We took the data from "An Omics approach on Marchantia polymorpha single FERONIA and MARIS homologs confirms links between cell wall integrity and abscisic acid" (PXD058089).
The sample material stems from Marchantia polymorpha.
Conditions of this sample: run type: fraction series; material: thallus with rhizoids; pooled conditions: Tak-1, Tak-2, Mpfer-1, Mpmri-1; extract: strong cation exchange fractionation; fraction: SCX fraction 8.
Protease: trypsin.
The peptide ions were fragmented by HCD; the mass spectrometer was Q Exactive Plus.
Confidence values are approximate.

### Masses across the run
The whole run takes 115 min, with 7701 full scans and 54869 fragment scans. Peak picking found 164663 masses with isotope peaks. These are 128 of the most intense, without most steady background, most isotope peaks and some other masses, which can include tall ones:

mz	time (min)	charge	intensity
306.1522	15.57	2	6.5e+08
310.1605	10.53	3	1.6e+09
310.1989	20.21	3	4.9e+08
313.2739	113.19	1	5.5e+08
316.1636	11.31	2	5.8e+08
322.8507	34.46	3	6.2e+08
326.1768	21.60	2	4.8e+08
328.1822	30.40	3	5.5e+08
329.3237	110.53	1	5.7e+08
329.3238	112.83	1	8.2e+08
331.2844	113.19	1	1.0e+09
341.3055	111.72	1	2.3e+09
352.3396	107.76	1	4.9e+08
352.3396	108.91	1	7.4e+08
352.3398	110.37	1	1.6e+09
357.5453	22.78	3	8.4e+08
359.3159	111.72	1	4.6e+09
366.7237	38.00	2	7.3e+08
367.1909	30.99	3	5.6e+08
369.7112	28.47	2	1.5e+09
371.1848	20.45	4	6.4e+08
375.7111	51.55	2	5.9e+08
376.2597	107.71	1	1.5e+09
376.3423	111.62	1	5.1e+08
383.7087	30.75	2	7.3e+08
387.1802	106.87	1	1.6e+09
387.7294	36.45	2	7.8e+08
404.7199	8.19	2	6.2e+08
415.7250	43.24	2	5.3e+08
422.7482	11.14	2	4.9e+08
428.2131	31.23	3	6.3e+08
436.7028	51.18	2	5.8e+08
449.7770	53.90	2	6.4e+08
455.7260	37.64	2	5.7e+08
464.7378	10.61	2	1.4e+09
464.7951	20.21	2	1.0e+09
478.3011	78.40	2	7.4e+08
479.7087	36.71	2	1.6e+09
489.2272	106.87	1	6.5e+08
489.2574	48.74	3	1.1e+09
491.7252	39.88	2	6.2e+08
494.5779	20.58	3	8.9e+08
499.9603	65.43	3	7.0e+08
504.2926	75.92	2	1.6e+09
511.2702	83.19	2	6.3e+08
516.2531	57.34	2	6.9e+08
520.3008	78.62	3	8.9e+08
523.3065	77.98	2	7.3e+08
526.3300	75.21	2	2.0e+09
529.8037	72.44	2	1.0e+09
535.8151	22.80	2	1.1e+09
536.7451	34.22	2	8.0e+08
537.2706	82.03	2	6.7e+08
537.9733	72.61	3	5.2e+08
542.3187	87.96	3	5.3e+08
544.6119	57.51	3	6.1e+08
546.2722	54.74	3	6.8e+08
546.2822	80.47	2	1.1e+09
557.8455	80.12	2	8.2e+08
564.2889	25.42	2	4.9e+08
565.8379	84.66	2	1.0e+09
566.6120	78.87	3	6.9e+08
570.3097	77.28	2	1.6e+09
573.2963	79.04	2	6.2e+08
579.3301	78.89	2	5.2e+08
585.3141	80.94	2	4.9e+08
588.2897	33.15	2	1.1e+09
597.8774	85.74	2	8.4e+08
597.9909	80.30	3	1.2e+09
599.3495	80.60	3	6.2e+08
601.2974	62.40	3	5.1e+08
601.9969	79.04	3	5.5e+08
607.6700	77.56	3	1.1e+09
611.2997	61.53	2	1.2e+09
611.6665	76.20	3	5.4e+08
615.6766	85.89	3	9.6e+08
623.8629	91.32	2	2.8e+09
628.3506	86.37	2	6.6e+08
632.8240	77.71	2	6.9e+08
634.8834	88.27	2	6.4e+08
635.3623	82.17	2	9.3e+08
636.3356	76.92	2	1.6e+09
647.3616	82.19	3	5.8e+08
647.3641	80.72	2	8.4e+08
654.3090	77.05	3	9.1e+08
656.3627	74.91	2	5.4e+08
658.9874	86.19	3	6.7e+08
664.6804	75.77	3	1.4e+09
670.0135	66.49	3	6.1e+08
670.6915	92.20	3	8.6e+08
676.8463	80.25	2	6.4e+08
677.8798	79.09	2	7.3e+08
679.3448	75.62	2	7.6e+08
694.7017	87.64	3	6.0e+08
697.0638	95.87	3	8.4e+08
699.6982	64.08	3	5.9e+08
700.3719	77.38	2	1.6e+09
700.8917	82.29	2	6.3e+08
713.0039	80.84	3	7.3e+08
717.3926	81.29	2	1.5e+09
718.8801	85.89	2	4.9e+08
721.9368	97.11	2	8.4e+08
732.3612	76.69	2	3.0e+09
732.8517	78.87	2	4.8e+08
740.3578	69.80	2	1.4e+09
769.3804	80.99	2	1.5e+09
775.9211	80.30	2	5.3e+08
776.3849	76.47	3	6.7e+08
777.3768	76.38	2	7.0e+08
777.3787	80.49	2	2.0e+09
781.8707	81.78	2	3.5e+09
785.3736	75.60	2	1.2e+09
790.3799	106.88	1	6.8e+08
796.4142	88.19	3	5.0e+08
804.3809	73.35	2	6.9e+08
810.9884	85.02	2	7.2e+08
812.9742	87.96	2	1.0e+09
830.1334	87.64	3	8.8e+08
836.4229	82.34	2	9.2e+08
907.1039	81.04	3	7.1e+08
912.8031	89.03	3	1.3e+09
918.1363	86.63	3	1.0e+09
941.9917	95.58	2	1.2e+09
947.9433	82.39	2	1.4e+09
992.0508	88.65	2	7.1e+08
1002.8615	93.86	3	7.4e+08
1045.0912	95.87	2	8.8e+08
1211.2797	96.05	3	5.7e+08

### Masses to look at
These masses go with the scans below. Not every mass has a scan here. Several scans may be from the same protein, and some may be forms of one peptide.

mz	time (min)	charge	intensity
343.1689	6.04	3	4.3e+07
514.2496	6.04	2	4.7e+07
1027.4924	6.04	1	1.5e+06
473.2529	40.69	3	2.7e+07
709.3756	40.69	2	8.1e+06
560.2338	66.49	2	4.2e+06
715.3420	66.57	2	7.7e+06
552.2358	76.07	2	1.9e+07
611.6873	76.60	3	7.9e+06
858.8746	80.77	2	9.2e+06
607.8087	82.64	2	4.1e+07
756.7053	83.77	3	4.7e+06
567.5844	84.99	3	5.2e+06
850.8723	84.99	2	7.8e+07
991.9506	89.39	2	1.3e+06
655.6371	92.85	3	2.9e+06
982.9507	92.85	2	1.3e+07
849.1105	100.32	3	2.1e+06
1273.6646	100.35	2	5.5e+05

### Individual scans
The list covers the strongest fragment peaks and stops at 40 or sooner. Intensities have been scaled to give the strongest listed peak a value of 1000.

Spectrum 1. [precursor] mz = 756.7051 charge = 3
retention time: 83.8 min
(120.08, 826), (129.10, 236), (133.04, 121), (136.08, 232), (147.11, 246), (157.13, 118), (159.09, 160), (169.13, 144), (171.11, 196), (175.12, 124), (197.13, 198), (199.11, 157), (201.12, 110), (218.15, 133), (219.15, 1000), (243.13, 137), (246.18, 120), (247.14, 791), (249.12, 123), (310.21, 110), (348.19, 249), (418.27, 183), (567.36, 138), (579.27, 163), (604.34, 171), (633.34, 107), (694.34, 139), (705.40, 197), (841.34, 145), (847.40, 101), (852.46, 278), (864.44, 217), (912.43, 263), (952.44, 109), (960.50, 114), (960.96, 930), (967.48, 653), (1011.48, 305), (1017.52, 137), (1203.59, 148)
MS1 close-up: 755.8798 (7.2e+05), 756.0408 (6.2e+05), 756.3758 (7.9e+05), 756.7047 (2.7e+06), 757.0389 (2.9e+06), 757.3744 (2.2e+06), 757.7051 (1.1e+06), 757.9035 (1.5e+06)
Labelled peaks: 147.11 [y1+], 218.15 [y2+], 418.27 [y4+], 604.34 [y5+], 705.40 [y6+], 852.46 [y7+], 967.48 [y8+], 912.43 [y15++], 960.96 [y16++], 1011.48 [y17++], 247.14 [b2+], 348.19 [b3+], 129.10 [y1-H2O+], 201.12 [y2-NH3+], 952.44 [y16-NH3++], 219.15 [a2+], 171.11 [int(TP-CO)], 199.11 [int(TP)], 249.12 [int(FT)], 120.08 [immonium F], 133.04 [immonium C(cam)], 159.09 [immonium W]
Assignment: VFTPPKDENC(cam)IDFTWSLAK
Match confidence: 99%
Protein: Lipoxygenase (AXG93_4776s1140, A0A176VTJ9)

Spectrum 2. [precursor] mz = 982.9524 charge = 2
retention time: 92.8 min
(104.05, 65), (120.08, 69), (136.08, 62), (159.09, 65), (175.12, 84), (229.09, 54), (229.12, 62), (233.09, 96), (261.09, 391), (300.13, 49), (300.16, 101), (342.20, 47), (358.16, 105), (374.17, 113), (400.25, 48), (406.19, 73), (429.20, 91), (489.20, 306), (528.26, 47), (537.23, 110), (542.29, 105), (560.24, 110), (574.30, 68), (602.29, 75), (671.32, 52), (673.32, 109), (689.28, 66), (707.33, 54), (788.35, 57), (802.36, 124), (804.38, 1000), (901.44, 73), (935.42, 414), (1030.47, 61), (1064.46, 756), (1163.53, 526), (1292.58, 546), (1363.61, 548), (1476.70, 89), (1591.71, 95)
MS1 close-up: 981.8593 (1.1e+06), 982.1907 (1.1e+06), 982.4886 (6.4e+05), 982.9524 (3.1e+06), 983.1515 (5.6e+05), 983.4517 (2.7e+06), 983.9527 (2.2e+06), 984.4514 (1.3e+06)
Labelled peaks: 175.12 [y1+], 406.19 [y3+], 537.23 [y4+], 707.33 [y6+], 804.38 [y7+], 935.42 [y8+], 1064.46 [y9+], 1163.53 [y10+], 1292.58 [y11+], 1363.61 [y12+], 1476.70 [y13+], 1591.71 [y14+], 261.09 [b2+], 374.17 [b3+], 489.20 [b4+], 602.29 [b5+], 673.32 [b6+], 802.36 [b7+], 901.44 [b8+], 1030.47 [b9+], 233.09 [a2+], 229.12 [int(LD)], 342.20 [int(LDL)], 358.16 [int(ELD)], 429.20 [int(DLAE)], 104.05 [immonium M]
Assignment: MELDLAEVEMPGLMAC(cam)R
Match confidence: 99%
Protein: Adenosylhomocysteinase (AXG93_4360s1170, A0A176W2L4)

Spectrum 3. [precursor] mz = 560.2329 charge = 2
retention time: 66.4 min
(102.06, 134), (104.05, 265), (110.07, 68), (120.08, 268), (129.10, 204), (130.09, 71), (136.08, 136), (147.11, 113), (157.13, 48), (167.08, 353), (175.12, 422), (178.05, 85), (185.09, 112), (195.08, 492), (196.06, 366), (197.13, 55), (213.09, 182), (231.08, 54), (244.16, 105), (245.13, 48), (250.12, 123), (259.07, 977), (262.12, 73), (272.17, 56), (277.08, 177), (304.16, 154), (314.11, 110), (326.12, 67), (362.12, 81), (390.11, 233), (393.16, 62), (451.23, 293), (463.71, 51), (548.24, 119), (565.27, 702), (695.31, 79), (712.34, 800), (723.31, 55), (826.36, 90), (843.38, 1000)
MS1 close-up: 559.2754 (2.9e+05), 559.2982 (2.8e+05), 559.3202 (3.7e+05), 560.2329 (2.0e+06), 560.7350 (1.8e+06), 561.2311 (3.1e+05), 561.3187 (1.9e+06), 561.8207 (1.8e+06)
Labelled peaks: 175.12 [y1+], 304.16 [y2+], 451.23 [y3+], 565.27 [y4+], 712.34 [y5+], 843.38 [y6+], 277.08 [b2+], 548.24 [y4-NH3+], 695.31 [y5-NH3+], 826.36 [y6-NH3+], 213.09 [b2-CH4SO+], 259.07 [b2-H2O+], 390.11 [b3-H2O+], 102.06 [a1+], 262.12 [int(FN)], 393.16 [int(MFN)], 104.05 [immonium M], 120.08 [immonium F]
Assignment: EM(ox)MFNFER
Match confidence: 99%
Protein: Lipoxygenase (AXG93_4776s1140, A0A176VTJ9)

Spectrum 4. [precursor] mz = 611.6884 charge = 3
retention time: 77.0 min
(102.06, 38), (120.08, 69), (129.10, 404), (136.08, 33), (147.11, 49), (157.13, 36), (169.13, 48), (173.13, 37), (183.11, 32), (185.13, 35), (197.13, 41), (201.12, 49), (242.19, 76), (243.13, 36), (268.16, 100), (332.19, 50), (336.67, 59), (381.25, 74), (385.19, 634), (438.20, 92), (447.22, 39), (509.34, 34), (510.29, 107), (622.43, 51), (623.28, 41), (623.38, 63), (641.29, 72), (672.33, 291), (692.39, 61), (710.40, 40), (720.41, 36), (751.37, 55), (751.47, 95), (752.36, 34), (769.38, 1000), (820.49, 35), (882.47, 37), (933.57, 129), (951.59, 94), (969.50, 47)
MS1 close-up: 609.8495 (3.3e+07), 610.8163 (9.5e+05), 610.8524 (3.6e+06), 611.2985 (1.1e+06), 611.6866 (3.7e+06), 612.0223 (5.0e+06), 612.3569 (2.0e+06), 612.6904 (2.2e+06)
Labelled peaks: 147.11 [y1+], 332.19 [y3+], 447.22 [y4+], 672.33 [y6+], 336.67 [y6++], 769.38 [y7+], 385.19 [y7++], 882.47 [y8+], 969.50 [y9+], 242.19 [b2+], 509.34 [b5+], 622.43 [b6+], 751.47 [b7+], 951.59 [b9+], 129.10 [y1-H2O+], 751.37 [y7-H2O+], 752.36 [y7-NH3+], 933.57 [b9-H2O+], 157.13 [int(AI-CO)], 169.13 [int(PV-CO)], 173.13 [int(LS-CO)], 183.11 [int(LS-H2O)], 185.13 [int(AI)], 197.13 [int(PV)], 201.12 [int(LS)], 243.13 [int(IE)], 268.16 [int(PVA)], 381.25 [int(PVAI)], 438.20 [int(PPQD)], 510.29 [int(PVAIE)], 623.28 [int(PPQDGQ)], 623.38 [int(PVAIEL)], 102.06 [immonium E]
Assignment: LKPVAIELSLPPQDGQK
Match confidence: 99%
Protein: Lipoxygenase (AXG93_4776s1140, A0A176VTJ9)

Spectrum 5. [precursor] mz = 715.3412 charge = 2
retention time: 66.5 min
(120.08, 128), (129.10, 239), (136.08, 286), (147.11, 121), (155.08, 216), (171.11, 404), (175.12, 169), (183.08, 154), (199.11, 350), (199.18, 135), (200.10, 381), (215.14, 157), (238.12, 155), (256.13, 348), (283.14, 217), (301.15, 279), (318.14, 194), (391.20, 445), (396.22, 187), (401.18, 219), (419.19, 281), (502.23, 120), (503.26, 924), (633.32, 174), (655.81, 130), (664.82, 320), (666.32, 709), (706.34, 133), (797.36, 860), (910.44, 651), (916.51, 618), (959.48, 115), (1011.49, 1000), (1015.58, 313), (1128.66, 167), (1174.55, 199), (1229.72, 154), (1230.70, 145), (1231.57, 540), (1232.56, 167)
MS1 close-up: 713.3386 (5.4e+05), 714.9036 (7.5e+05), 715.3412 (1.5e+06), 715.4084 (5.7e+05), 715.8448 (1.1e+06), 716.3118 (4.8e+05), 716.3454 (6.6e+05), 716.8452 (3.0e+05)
Labelled peaks: 175.12 [y1+], 503.26 [y5+], 666.32 [y6+], 797.36 [y7+], 910.44 [y8+], 1011.49 [y9+], 1174.55 [y10+], 1231.57 [y11+], 664.82 [y12++], 199.11 [b2+], 256.13 [b3+], 419.19 [b4+], 633.32 [b6+], 655.81 [y12-H2O++], 238.12 [b3-H2O+], 401.18 [b4-H2O+], 502.23 [b5-H2O+], 171.11 [a2+], 391.20 [a4+], 706.34 [precursor-H2O++], 155.08 [int(PG)], 215.14 [int(TL)], 318.14 [int(PGY)], 136.08 [immonium Y]
Assignment: TPGYTLMYPSSGR
Match confidence: 99%
Protein: Lipoxygenase (AXG93_4776s1140, A0A176VTJ9)
Likely also present: AQTLVGLLNDKEK, charge 2, m/z 714.91; its peaks: 147.11 [y1+], 200.10 [b2+], 301.15 [b3+], 916.51 [y8+], 1015.58 [y9+], 1128.66 [y10+]

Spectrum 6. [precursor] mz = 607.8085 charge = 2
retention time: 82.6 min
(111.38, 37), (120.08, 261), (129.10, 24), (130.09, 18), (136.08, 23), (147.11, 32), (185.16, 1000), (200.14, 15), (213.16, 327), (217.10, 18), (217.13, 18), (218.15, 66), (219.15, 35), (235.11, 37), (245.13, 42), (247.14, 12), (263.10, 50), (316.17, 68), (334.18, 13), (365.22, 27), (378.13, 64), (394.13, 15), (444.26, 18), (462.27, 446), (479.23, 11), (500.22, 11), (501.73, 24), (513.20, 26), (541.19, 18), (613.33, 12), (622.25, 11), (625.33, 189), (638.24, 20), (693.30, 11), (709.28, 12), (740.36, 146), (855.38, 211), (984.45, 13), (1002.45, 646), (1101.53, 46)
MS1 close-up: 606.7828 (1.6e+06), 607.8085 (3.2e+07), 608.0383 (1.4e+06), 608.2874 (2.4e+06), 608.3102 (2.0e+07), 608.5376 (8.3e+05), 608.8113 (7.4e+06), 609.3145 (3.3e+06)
Labelled peaks: 147.11 [y1+], 218.15 [y2+], 365.22 [y3+], 462.27 [y4+], 625.33 [y5+], 740.36 [y6+], 855.38 [y7+], 1002.45 [y8+], 501.73 [y8++], 1101.53 [y9+], 213.16 [b2+], 129.10 [y1-H2O+], 130.09 [y1-NH3+], 200.14 [y2-H2O+], 444.26 [y4-H2O+], 984.45 [y8-H2O+], 185.16 [a2+], 217.13 [int(PF-CO)], 219.15 [int(VF-CO)], 235.11 [int(FD-CO)], 245.13 [int(PF)], 247.14 [int(VF)], 263.10 [int(FD)], 316.17 [int(PFA)], 378.13 [int(FDD)], 394.13 [int(DDY)], 479.23 [int(YPFA)], 541.19 [int(FDDY)], 120.08 [immonium F], 136.08 [immonium Y]
Assignment: LVFDDYPFAK
Match confidence: 99%
Protein: Lipoxygenase (AXG93_4776s1140, A0A176VTJ9)

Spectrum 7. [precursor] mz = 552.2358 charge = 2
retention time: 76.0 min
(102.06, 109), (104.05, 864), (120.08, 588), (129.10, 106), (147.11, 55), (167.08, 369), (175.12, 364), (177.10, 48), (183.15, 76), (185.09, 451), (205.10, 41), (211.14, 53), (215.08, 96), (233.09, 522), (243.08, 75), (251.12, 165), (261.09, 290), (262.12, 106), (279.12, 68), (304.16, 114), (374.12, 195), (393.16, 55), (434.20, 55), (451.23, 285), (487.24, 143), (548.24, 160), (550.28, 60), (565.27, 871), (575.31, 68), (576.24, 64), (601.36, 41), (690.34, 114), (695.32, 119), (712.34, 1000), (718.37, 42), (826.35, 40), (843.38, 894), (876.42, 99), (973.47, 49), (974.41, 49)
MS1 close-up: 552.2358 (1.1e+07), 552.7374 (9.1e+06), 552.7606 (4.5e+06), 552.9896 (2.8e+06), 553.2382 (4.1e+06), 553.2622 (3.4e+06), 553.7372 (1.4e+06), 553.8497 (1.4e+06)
Against scan 3, this peptide measures about 15.99 Da lighter. The peaks in common include scan 3's y1+, y2+, y3+, y4+, y5+ and y6+. Shifted by that mass: that scan's b2+ to 261.09.
Labelled peaks: 175.12 [y1+], 304.16 [y2+], 451.23 [y3+], 565.27 [y4+], 712.34 [y5+], 843.38 [y6+], 974.41 [y7+], 261.09 [b2+], 434.20 [y3-NH3+], 548.24 [y4-NH3+], 695.32 [y5-NH3+], 826.35 [y6-NH3+], 243.08 [b2-H2O+], 374.12 [b3-H2O+], 102.06 [a1+], 233.09 [a2+], 251.12 [int(MF-CO)], 262.12 [int(FN)], 279.12 [int(MF)], 393.16 [int(MFN)], 104.05 [immonium M], 120.08 [immonium F]
Assignment: EMMFNFER
Match confidence: 99%
Protein: Lipoxygenase (AXG93_4776s1140, A0A176VTJ9)
Likely also present: MPWDTLEGR, charge 2, m/z 552.76; its peaks: 575.31 [y5+], 690.34 [y6+], 876.42 [y7+], 973.47 [y8+]

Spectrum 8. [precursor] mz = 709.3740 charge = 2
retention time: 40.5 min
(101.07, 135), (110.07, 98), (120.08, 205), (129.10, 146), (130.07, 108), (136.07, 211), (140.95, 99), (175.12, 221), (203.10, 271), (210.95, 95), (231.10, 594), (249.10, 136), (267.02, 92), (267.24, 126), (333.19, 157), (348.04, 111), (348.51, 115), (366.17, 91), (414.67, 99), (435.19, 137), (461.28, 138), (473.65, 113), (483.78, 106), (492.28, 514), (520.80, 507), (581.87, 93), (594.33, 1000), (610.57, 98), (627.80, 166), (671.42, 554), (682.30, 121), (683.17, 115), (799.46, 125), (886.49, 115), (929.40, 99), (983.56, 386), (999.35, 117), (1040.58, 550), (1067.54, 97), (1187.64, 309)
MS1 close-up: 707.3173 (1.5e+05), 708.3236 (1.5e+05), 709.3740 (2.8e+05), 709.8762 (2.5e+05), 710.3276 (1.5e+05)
Labelled peaks: 175.12 [y1+], 333.19 [y3+], 461.28 [y4+], 671.42 [y6+], 799.46 [y7+], 983.56 [y9+], 492.28 [y9++], 1040.58 [y10+], 520.80 [y10++], 1187.64 [y11+], 594.33 [y11++], 231.10 [b2+], 435.19 [b4+], 1067.54 [b10-H2O+], 203.10 [a2+], 101.07 [immonium Q], 120.08 [immonium F]
Assignment: TEFGPSQPLKGTR
Match confidence: 99%
Protein: Adenosylhomocysteinase (AXG93_4360s1170, A0A176W2L4)

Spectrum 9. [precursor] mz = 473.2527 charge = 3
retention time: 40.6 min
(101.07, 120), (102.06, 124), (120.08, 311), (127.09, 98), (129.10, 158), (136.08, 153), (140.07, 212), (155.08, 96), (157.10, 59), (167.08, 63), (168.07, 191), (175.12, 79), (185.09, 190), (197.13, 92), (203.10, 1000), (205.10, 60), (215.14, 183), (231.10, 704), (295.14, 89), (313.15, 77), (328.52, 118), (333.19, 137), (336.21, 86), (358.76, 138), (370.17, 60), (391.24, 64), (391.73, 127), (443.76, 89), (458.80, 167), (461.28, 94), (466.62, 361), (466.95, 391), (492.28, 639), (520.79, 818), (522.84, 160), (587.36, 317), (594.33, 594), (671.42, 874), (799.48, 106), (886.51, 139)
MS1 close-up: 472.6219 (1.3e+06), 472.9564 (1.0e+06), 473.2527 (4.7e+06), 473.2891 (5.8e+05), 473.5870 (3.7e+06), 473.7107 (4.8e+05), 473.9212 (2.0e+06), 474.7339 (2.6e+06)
The same neutral mass as scan 8, at another charge and at about the same time. Recurring here: that scan's y1+, y3+, y4+, y6+, y7+, y9++, y10++ and y11++.
Labelled peaks: 175.12 [y1+], 333.19 [y3+], 461.28 [y4+], 671.42 [y6+], 336.21 [y6++], 799.48 [y7+], 886.51 [y8+], 443.76 [y8++], 492.28 [y9++], 520.79 [y10++], 594.33 [y11++], 231.10 [b2+], 391.24 [y7-H2O++], 391.73 [y7-NH3++], 203.10 [a2+], 127.09 [int(GP-CO)], 155.08 [int(GP)], 157.10 [int(PS-CO)], 167.08 [int(PS-H2O)], 185.09 [int(PS)], 205.10 [int(FG)], 295.14 [int(PSQ-H2O)], 313.15 [int(PSQ)], 370.17 [int(GPSQ)], 101.07 [immonium Q], 102.06 [immonium E], 120.08 [immonium F]
Assignment: TEFGPSQPLKGTR
Match confidence: 99%
Protein: Adenosylhomocysteinase (AXG93_4360s1170, A0A176W2L4)

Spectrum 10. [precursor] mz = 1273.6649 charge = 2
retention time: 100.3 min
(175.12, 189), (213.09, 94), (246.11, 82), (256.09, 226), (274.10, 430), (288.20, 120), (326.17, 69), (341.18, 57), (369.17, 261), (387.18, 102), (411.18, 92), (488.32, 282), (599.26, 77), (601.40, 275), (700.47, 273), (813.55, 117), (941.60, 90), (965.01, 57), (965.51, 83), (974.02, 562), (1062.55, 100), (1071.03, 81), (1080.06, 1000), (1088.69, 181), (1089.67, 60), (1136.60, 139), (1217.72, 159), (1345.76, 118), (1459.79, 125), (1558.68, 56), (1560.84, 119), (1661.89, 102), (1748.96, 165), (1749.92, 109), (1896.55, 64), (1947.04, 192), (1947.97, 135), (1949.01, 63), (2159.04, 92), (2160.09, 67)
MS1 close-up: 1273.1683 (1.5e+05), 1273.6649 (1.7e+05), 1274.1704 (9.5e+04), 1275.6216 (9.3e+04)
Labelled peaks: 175.12 [y1+], 288.20 [y2+], 488.32 [y4+], 601.40 [y5+], 700.47 [y6+], 813.55 [y7+], 941.60 [y8+], 1088.69 [y9+], 1217.72 [y10+], 1345.76 [y11+], 1459.79 [y12+], 1560.84 [y13+], 1661.89 [y14+], 1748.96 [y15+], 1947.04 [y17+], 974.02 [y17++], 1080.06 [y19++], 1136.60 [y20++], 274.10 [b3+], 387.18 [b4+], 599.26 [b6+], 965.01 [y17-H2O++], 965.51 [y17-NH3++], 256.09 [b3-H2O+], 369.17 [b4-H2O+], 246.11 [a3+], 213.09 [int(PD)], 326.17 [int(LPD)], 411.18 [int(PDPT)]
Assignment: DGTLPDPTSTTNQEFQIVLSILR picked at isotope +1
Match confidence: 99%
Protein: Adenosylhomocysteinase (AXG93_4360s1170, A0A176W2L4)

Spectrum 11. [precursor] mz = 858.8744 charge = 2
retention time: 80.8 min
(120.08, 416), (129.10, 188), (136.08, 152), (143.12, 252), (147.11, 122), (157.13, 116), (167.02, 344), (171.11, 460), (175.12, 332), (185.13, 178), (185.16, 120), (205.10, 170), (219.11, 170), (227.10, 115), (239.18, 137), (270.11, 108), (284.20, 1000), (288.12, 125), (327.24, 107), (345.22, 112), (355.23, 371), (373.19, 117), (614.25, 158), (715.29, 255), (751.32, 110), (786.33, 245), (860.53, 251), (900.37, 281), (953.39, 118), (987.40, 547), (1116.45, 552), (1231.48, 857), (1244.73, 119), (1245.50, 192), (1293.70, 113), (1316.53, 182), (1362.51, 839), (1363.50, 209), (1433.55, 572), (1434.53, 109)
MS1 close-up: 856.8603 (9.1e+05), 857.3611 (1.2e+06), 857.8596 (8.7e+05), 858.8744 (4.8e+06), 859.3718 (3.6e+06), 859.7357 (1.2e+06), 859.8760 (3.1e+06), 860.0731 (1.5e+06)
Labelled peaks: 175.12 [y1+], 751.32 [y5+], 953.39 [y6+], 1116.45 [y7+], 1245.50 [y8+], 1316.53 [y9+], 288.12 [b3+], 614.25 [y8-H2O++], 270.11 [b3-H2O+], 136.08 [immonium Y]
Assignment: GETLAEYW(ox)WC(cam)TER
Match confidence: 40%
Protein: Adenosylhomocysteinase (AXG93_4360s1170, A0A176W2L4), if the peptide is right

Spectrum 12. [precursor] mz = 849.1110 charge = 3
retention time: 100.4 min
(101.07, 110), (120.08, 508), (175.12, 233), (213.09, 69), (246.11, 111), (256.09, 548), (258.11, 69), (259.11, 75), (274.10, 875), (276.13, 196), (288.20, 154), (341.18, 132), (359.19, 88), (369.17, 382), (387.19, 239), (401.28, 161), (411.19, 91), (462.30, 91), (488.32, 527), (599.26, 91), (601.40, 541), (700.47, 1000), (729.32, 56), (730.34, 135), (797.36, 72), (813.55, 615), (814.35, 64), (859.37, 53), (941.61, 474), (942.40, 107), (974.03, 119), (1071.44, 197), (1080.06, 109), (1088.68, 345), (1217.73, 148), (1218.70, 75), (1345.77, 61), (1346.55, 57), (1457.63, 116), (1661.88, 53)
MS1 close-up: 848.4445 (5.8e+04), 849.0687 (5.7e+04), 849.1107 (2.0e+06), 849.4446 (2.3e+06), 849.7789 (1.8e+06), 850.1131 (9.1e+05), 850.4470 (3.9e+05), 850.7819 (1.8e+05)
Labelled peaks: 175.12 [y1+], 288.20 [y2+], 401.28 [y3+], 488.32 [y4+], 601.40 [y5+], 700.47 [y6+], 813.55 [y7+], 941.61 [y8+], 1088.68 [y9+], 1217.73 [y10+], 1345.77 [y11+], 974.03 [y17++], 1080.06 [y19++], 274.10 [b3+], 387.19 [b4+], 599.26 [b6+], 797.36 [b8+], 1457.63 [b14+], 462.30 [y8-H2O++], 256.09 [b3-H2O+], 369.17 [b4-H2O+], 246.11 [a3+], 359.19 [a4+], 213.09 [int(PD)], 258.11 [int(QE)], 276.13 [int(FQ)], 411.19 [int(PDPT)], 101.07 [immonium Q], 120.08 [immonium F]
Assignment: DGTLPDPTSTTNQEFQIVLSILR
Match confidence: 99%
Protein: Adenosylhomocysteinase (AXG93_4360s1170, A0A176W2L4)

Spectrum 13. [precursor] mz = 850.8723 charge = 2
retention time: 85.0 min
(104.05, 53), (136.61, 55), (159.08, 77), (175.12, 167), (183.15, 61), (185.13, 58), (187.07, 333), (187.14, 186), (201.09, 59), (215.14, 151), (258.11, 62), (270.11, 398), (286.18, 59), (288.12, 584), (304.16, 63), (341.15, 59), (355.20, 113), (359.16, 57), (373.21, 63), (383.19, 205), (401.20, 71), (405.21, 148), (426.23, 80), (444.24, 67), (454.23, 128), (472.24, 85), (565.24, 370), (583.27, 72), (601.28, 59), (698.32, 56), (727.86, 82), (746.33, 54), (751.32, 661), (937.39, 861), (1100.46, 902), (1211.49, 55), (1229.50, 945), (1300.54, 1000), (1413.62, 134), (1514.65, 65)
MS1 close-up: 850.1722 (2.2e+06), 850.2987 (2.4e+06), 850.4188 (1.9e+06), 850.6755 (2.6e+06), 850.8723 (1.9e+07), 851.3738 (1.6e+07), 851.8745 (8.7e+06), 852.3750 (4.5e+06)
Labelled peaks: 175.12 [y1+], 304.16 [y2+], 405.21 [y3+], 565.24 [y4+], 751.32 [y5+], 937.39 [y6+], 1100.46 [y7+], 1229.50 [y8+], 1300.54 [y9+], 1413.62 [y10+], 187.07 [b2+], 288.12 [b3+], 401.20 [b4+], 472.24 [b5+], 601.28 [b6+], 1211.49 [y8-H2O+], 270.11 [b3-H2O+], 383.19 [b4-H2O+], 454.23 [b5-H2O+], 583.27 [b6-H2O+], 746.33 [b7-H2O+], 159.08 [a2+], 373.21 [a4+], 444.24 [a5+], 185.13 [int(LA)], 187.14 [int(TL-CO)], 201.09 [int(AE)], 215.14 [int(TL)], 286.18 [int(TLA)]
Assignment: GETLAEYWWC(cam)TER
Match confidence: 99%
Protein: Adenosylhomocysteinase (AXG93_4360s1170, A0A176W2L4)

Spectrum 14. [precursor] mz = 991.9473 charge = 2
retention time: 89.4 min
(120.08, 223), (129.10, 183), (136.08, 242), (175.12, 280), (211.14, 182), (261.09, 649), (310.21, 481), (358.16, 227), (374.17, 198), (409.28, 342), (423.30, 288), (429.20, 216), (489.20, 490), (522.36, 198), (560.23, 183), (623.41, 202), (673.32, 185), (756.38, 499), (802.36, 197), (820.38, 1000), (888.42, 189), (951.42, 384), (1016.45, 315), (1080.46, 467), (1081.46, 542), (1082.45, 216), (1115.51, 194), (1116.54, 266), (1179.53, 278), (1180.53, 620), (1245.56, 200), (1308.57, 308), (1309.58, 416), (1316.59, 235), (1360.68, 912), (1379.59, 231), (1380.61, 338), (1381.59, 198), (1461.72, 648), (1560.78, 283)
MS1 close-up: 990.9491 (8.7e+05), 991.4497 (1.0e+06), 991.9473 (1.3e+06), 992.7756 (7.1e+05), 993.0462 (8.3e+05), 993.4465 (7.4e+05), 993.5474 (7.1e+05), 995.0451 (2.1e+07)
Labelled peaks: 175.12 [y1+], 820.38 [y7+], 951.42 [y8+], 1080.46 [y9+], 1179.53 [y10+], 1308.57 [y11+], 1379.59 [y12+], 261.09 [b2+], 374.17 [b3+], 489.20 [b4+], 673.32 [b6+], 802.36 [b7+], 756.38 [y7-CH4SO+], 358.16 [int(ELD)], 429.20 [int(DLAE)], 1081.46 [y9+ isotope], 1180.53 [y10+ isotope], 1309.58 [y11+ isotope]
Assignment: MELDLAEVEMPGLM(ox)AC(cam)R picked at isotope +2
Match confidence: 70%
Next best: MELDLAEVEMP(ox)GLMAC(cam)R picked at isotope +2 - 25%
Localization is not certain.
Protein: Adenosylhomocysteinase (AXG93_4360s1170, A0A176W2L4)

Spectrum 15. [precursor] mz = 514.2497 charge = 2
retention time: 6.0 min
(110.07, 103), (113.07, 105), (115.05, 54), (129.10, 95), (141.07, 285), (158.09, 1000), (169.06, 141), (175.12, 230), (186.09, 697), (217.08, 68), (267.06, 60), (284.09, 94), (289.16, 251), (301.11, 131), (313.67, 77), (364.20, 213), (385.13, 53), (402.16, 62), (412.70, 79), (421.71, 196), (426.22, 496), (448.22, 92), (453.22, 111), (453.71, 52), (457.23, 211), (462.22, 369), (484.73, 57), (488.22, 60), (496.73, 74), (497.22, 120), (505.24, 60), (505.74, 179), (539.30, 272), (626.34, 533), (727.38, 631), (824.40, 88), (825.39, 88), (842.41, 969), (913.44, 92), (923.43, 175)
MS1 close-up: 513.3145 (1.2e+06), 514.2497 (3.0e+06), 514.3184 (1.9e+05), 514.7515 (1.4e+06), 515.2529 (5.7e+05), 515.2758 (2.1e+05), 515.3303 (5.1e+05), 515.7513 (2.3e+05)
Labelled peaks: 175.12 [y1+], 289.16 [y2+], 426.22 [y3+], 539.30 [y4+], 626.34 [y5+], 313.67 [y5++], 727.38 [y6+], 364.20 [y6++], 842.41 [y7+], 421.71 [y7++], 913.44 [y8+], 457.23 [y8++], 186.09 [b2+], 301.11 [b3+], 402.16 [b4+], 824.40 [y7-H2O+], 825.39 [y7-NH3+], 412.70 [y7-H2O++], 448.22 [y8-H2O++], 169.06 [b2-NH3+], 284.09 [b3-NH3+], 385.13 [b4-NH3+], 158.09 [a2+], 505.24 [precursor-H2O++], 505.74 [precursor-NH3++], 217.08 [int(DT)], 110.07 [immonium H]
Assignment: NADTSLHNR
Match confidence: 99%
Protein: Lipoxygenase (AXG93_4776s1140, A0A176VTJ9)

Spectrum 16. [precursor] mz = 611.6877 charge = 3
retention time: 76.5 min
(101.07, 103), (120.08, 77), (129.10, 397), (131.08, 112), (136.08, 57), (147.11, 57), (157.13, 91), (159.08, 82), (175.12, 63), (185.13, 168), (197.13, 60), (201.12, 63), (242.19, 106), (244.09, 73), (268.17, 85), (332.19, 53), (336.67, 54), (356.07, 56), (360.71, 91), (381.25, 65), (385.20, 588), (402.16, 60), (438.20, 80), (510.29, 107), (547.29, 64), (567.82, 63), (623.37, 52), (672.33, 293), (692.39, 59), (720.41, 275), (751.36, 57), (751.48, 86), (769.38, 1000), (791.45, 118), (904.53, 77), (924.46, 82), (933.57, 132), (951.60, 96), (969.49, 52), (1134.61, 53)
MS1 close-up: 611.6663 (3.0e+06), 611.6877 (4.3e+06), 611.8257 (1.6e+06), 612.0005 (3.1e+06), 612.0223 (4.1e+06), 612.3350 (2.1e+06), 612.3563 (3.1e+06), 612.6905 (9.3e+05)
The same precursor as scan 4. The peaks in common include scan 4's b2+, y1+, y3+, y6+, y6++, y7+, y7++ and y9+.
Labelled peaks: 147.11 [y1+], 332.19 [y3+], 672.33 [y6+], 336.67 [y6++], 769.38 [y7+], 385.20 [y7++], 969.49 [y9+], 242.19 [b2+], 129.10 [y1-H2O+], 933.57 [b9-H2O+], 157.13 [int(AI-CO)], 185.13 [int(AI)], 197.13 [int(PV)], 201.12 [int(LS)], 244.09 [int(QD)], 268.17 [int(PVA)], 381.25 [int(PVAI)], 438.20 [int(PPQD)], 510.29 [int(PVAIE)], 623.37 [int(PVAIEL)], 101.07 [immonium Q]
Assignment: LKPVAIELSLPPQDGQK
Match confidence: 99%
Protein: Lipoxygenase (AXG93_4776s1140, A0A176VTJ9)
Likely also present: SAQDIALTELAPTHPIR, charge 3, m/z 611.67; its peaks: 159.08 [b2+], 175.12 [y1+], 402.16 [b4+], 720.41 [y6+], 791.45 [y7+], 904.53 [y8+]

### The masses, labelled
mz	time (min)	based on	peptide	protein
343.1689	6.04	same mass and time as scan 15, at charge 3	NADTSLHNR	Lipoxygenase (A0A176VTJ9)
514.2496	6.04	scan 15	NADTSLHNR	Lipoxygenase (A0A176VTJ9)
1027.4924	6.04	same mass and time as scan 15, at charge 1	NADTSLHNR	Lipoxygenase (A0A176VTJ9)
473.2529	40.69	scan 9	TEFGPSQPLKGTR	Adenosylhomocysteinase (A0A176W2L4)
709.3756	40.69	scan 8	TEFGPSQPLKGTR	Adenosylhomocysteinase (A0A176W2L4)
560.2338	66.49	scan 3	EM(ox)MFNFER	Lipoxygenase (A0A176VTJ9)
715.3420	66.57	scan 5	TPGYTLMYPSSGR	Lipoxygenase (A0A176VTJ9)
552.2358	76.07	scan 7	EMMFNFER	Lipoxygenase (A0A176VTJ9)
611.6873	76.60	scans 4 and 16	LKPVAIELSLPPQDGQK	Lipoxygenase (A0A176VTJ9)
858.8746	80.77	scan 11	GETLAEYW(ox)WC(cam)TER (only a guess)	Adenosylhomocysteinase (A0A176W2L4), if the peptide is right
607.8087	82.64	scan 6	LVFDDYPFAK	Lipoxygenase (A0A176VTJ9)
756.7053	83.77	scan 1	VFTPPKDENC(cam)IDFTWSLAK	Lipoxygenase (A0A176VTJ9)
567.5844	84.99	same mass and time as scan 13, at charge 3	GETLAEYWWC(cam)TER	Adenosylhomocysteinase (A0A176W2L4)
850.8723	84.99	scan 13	GETLAEYWWC(cam)TER	Adenosylhomocysteinase (A0A176W2L4)
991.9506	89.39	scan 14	MELDLAEVEMPGLM(ox)AC(cam)R picked at isotope +2 (site uncertain)	Adenosylhomocysteinase (A0A176W2L4)
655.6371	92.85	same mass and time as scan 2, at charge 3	MELDLAEVEMPGLMAC(cam)R	Adenosylhomocysteinase (A0A176W2L4)
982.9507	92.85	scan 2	MELDLAEVEMPGLMAC(cam)R	Adenosylhomocysteinase (A0A176W2L4)
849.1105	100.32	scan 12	DGTLPDPTSTTNQEFQIVLSILR	Adenosylhomocysteinase (A0A176W2L4)
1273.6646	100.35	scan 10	DGTLPDPTSTTNQEFQIVLSILR picked at isotope +1	Adenosylhomocysteinase (A0A176W2L4)

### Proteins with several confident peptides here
- Scans 1, 3, 4, 5, 6, 7, 15 and 16: 6 peptides of Lipoxygenase (AXG93_4776s1140, A0A176VTJ9). These scans cover residues 557-573, 579-597, 720-729, 841-848, 916-924 and 930-942 of its 955 residues.
- Scans 2, 8, 9, 10, 12, 13 and 14: 4 peptides of Adenosylhomocysteinase (AXG93_4360s1170, A0A176W2L4). These scans cover residues 142-171, 226-238 and 275-297 of its 600 residues. Scan 11 may belong here too.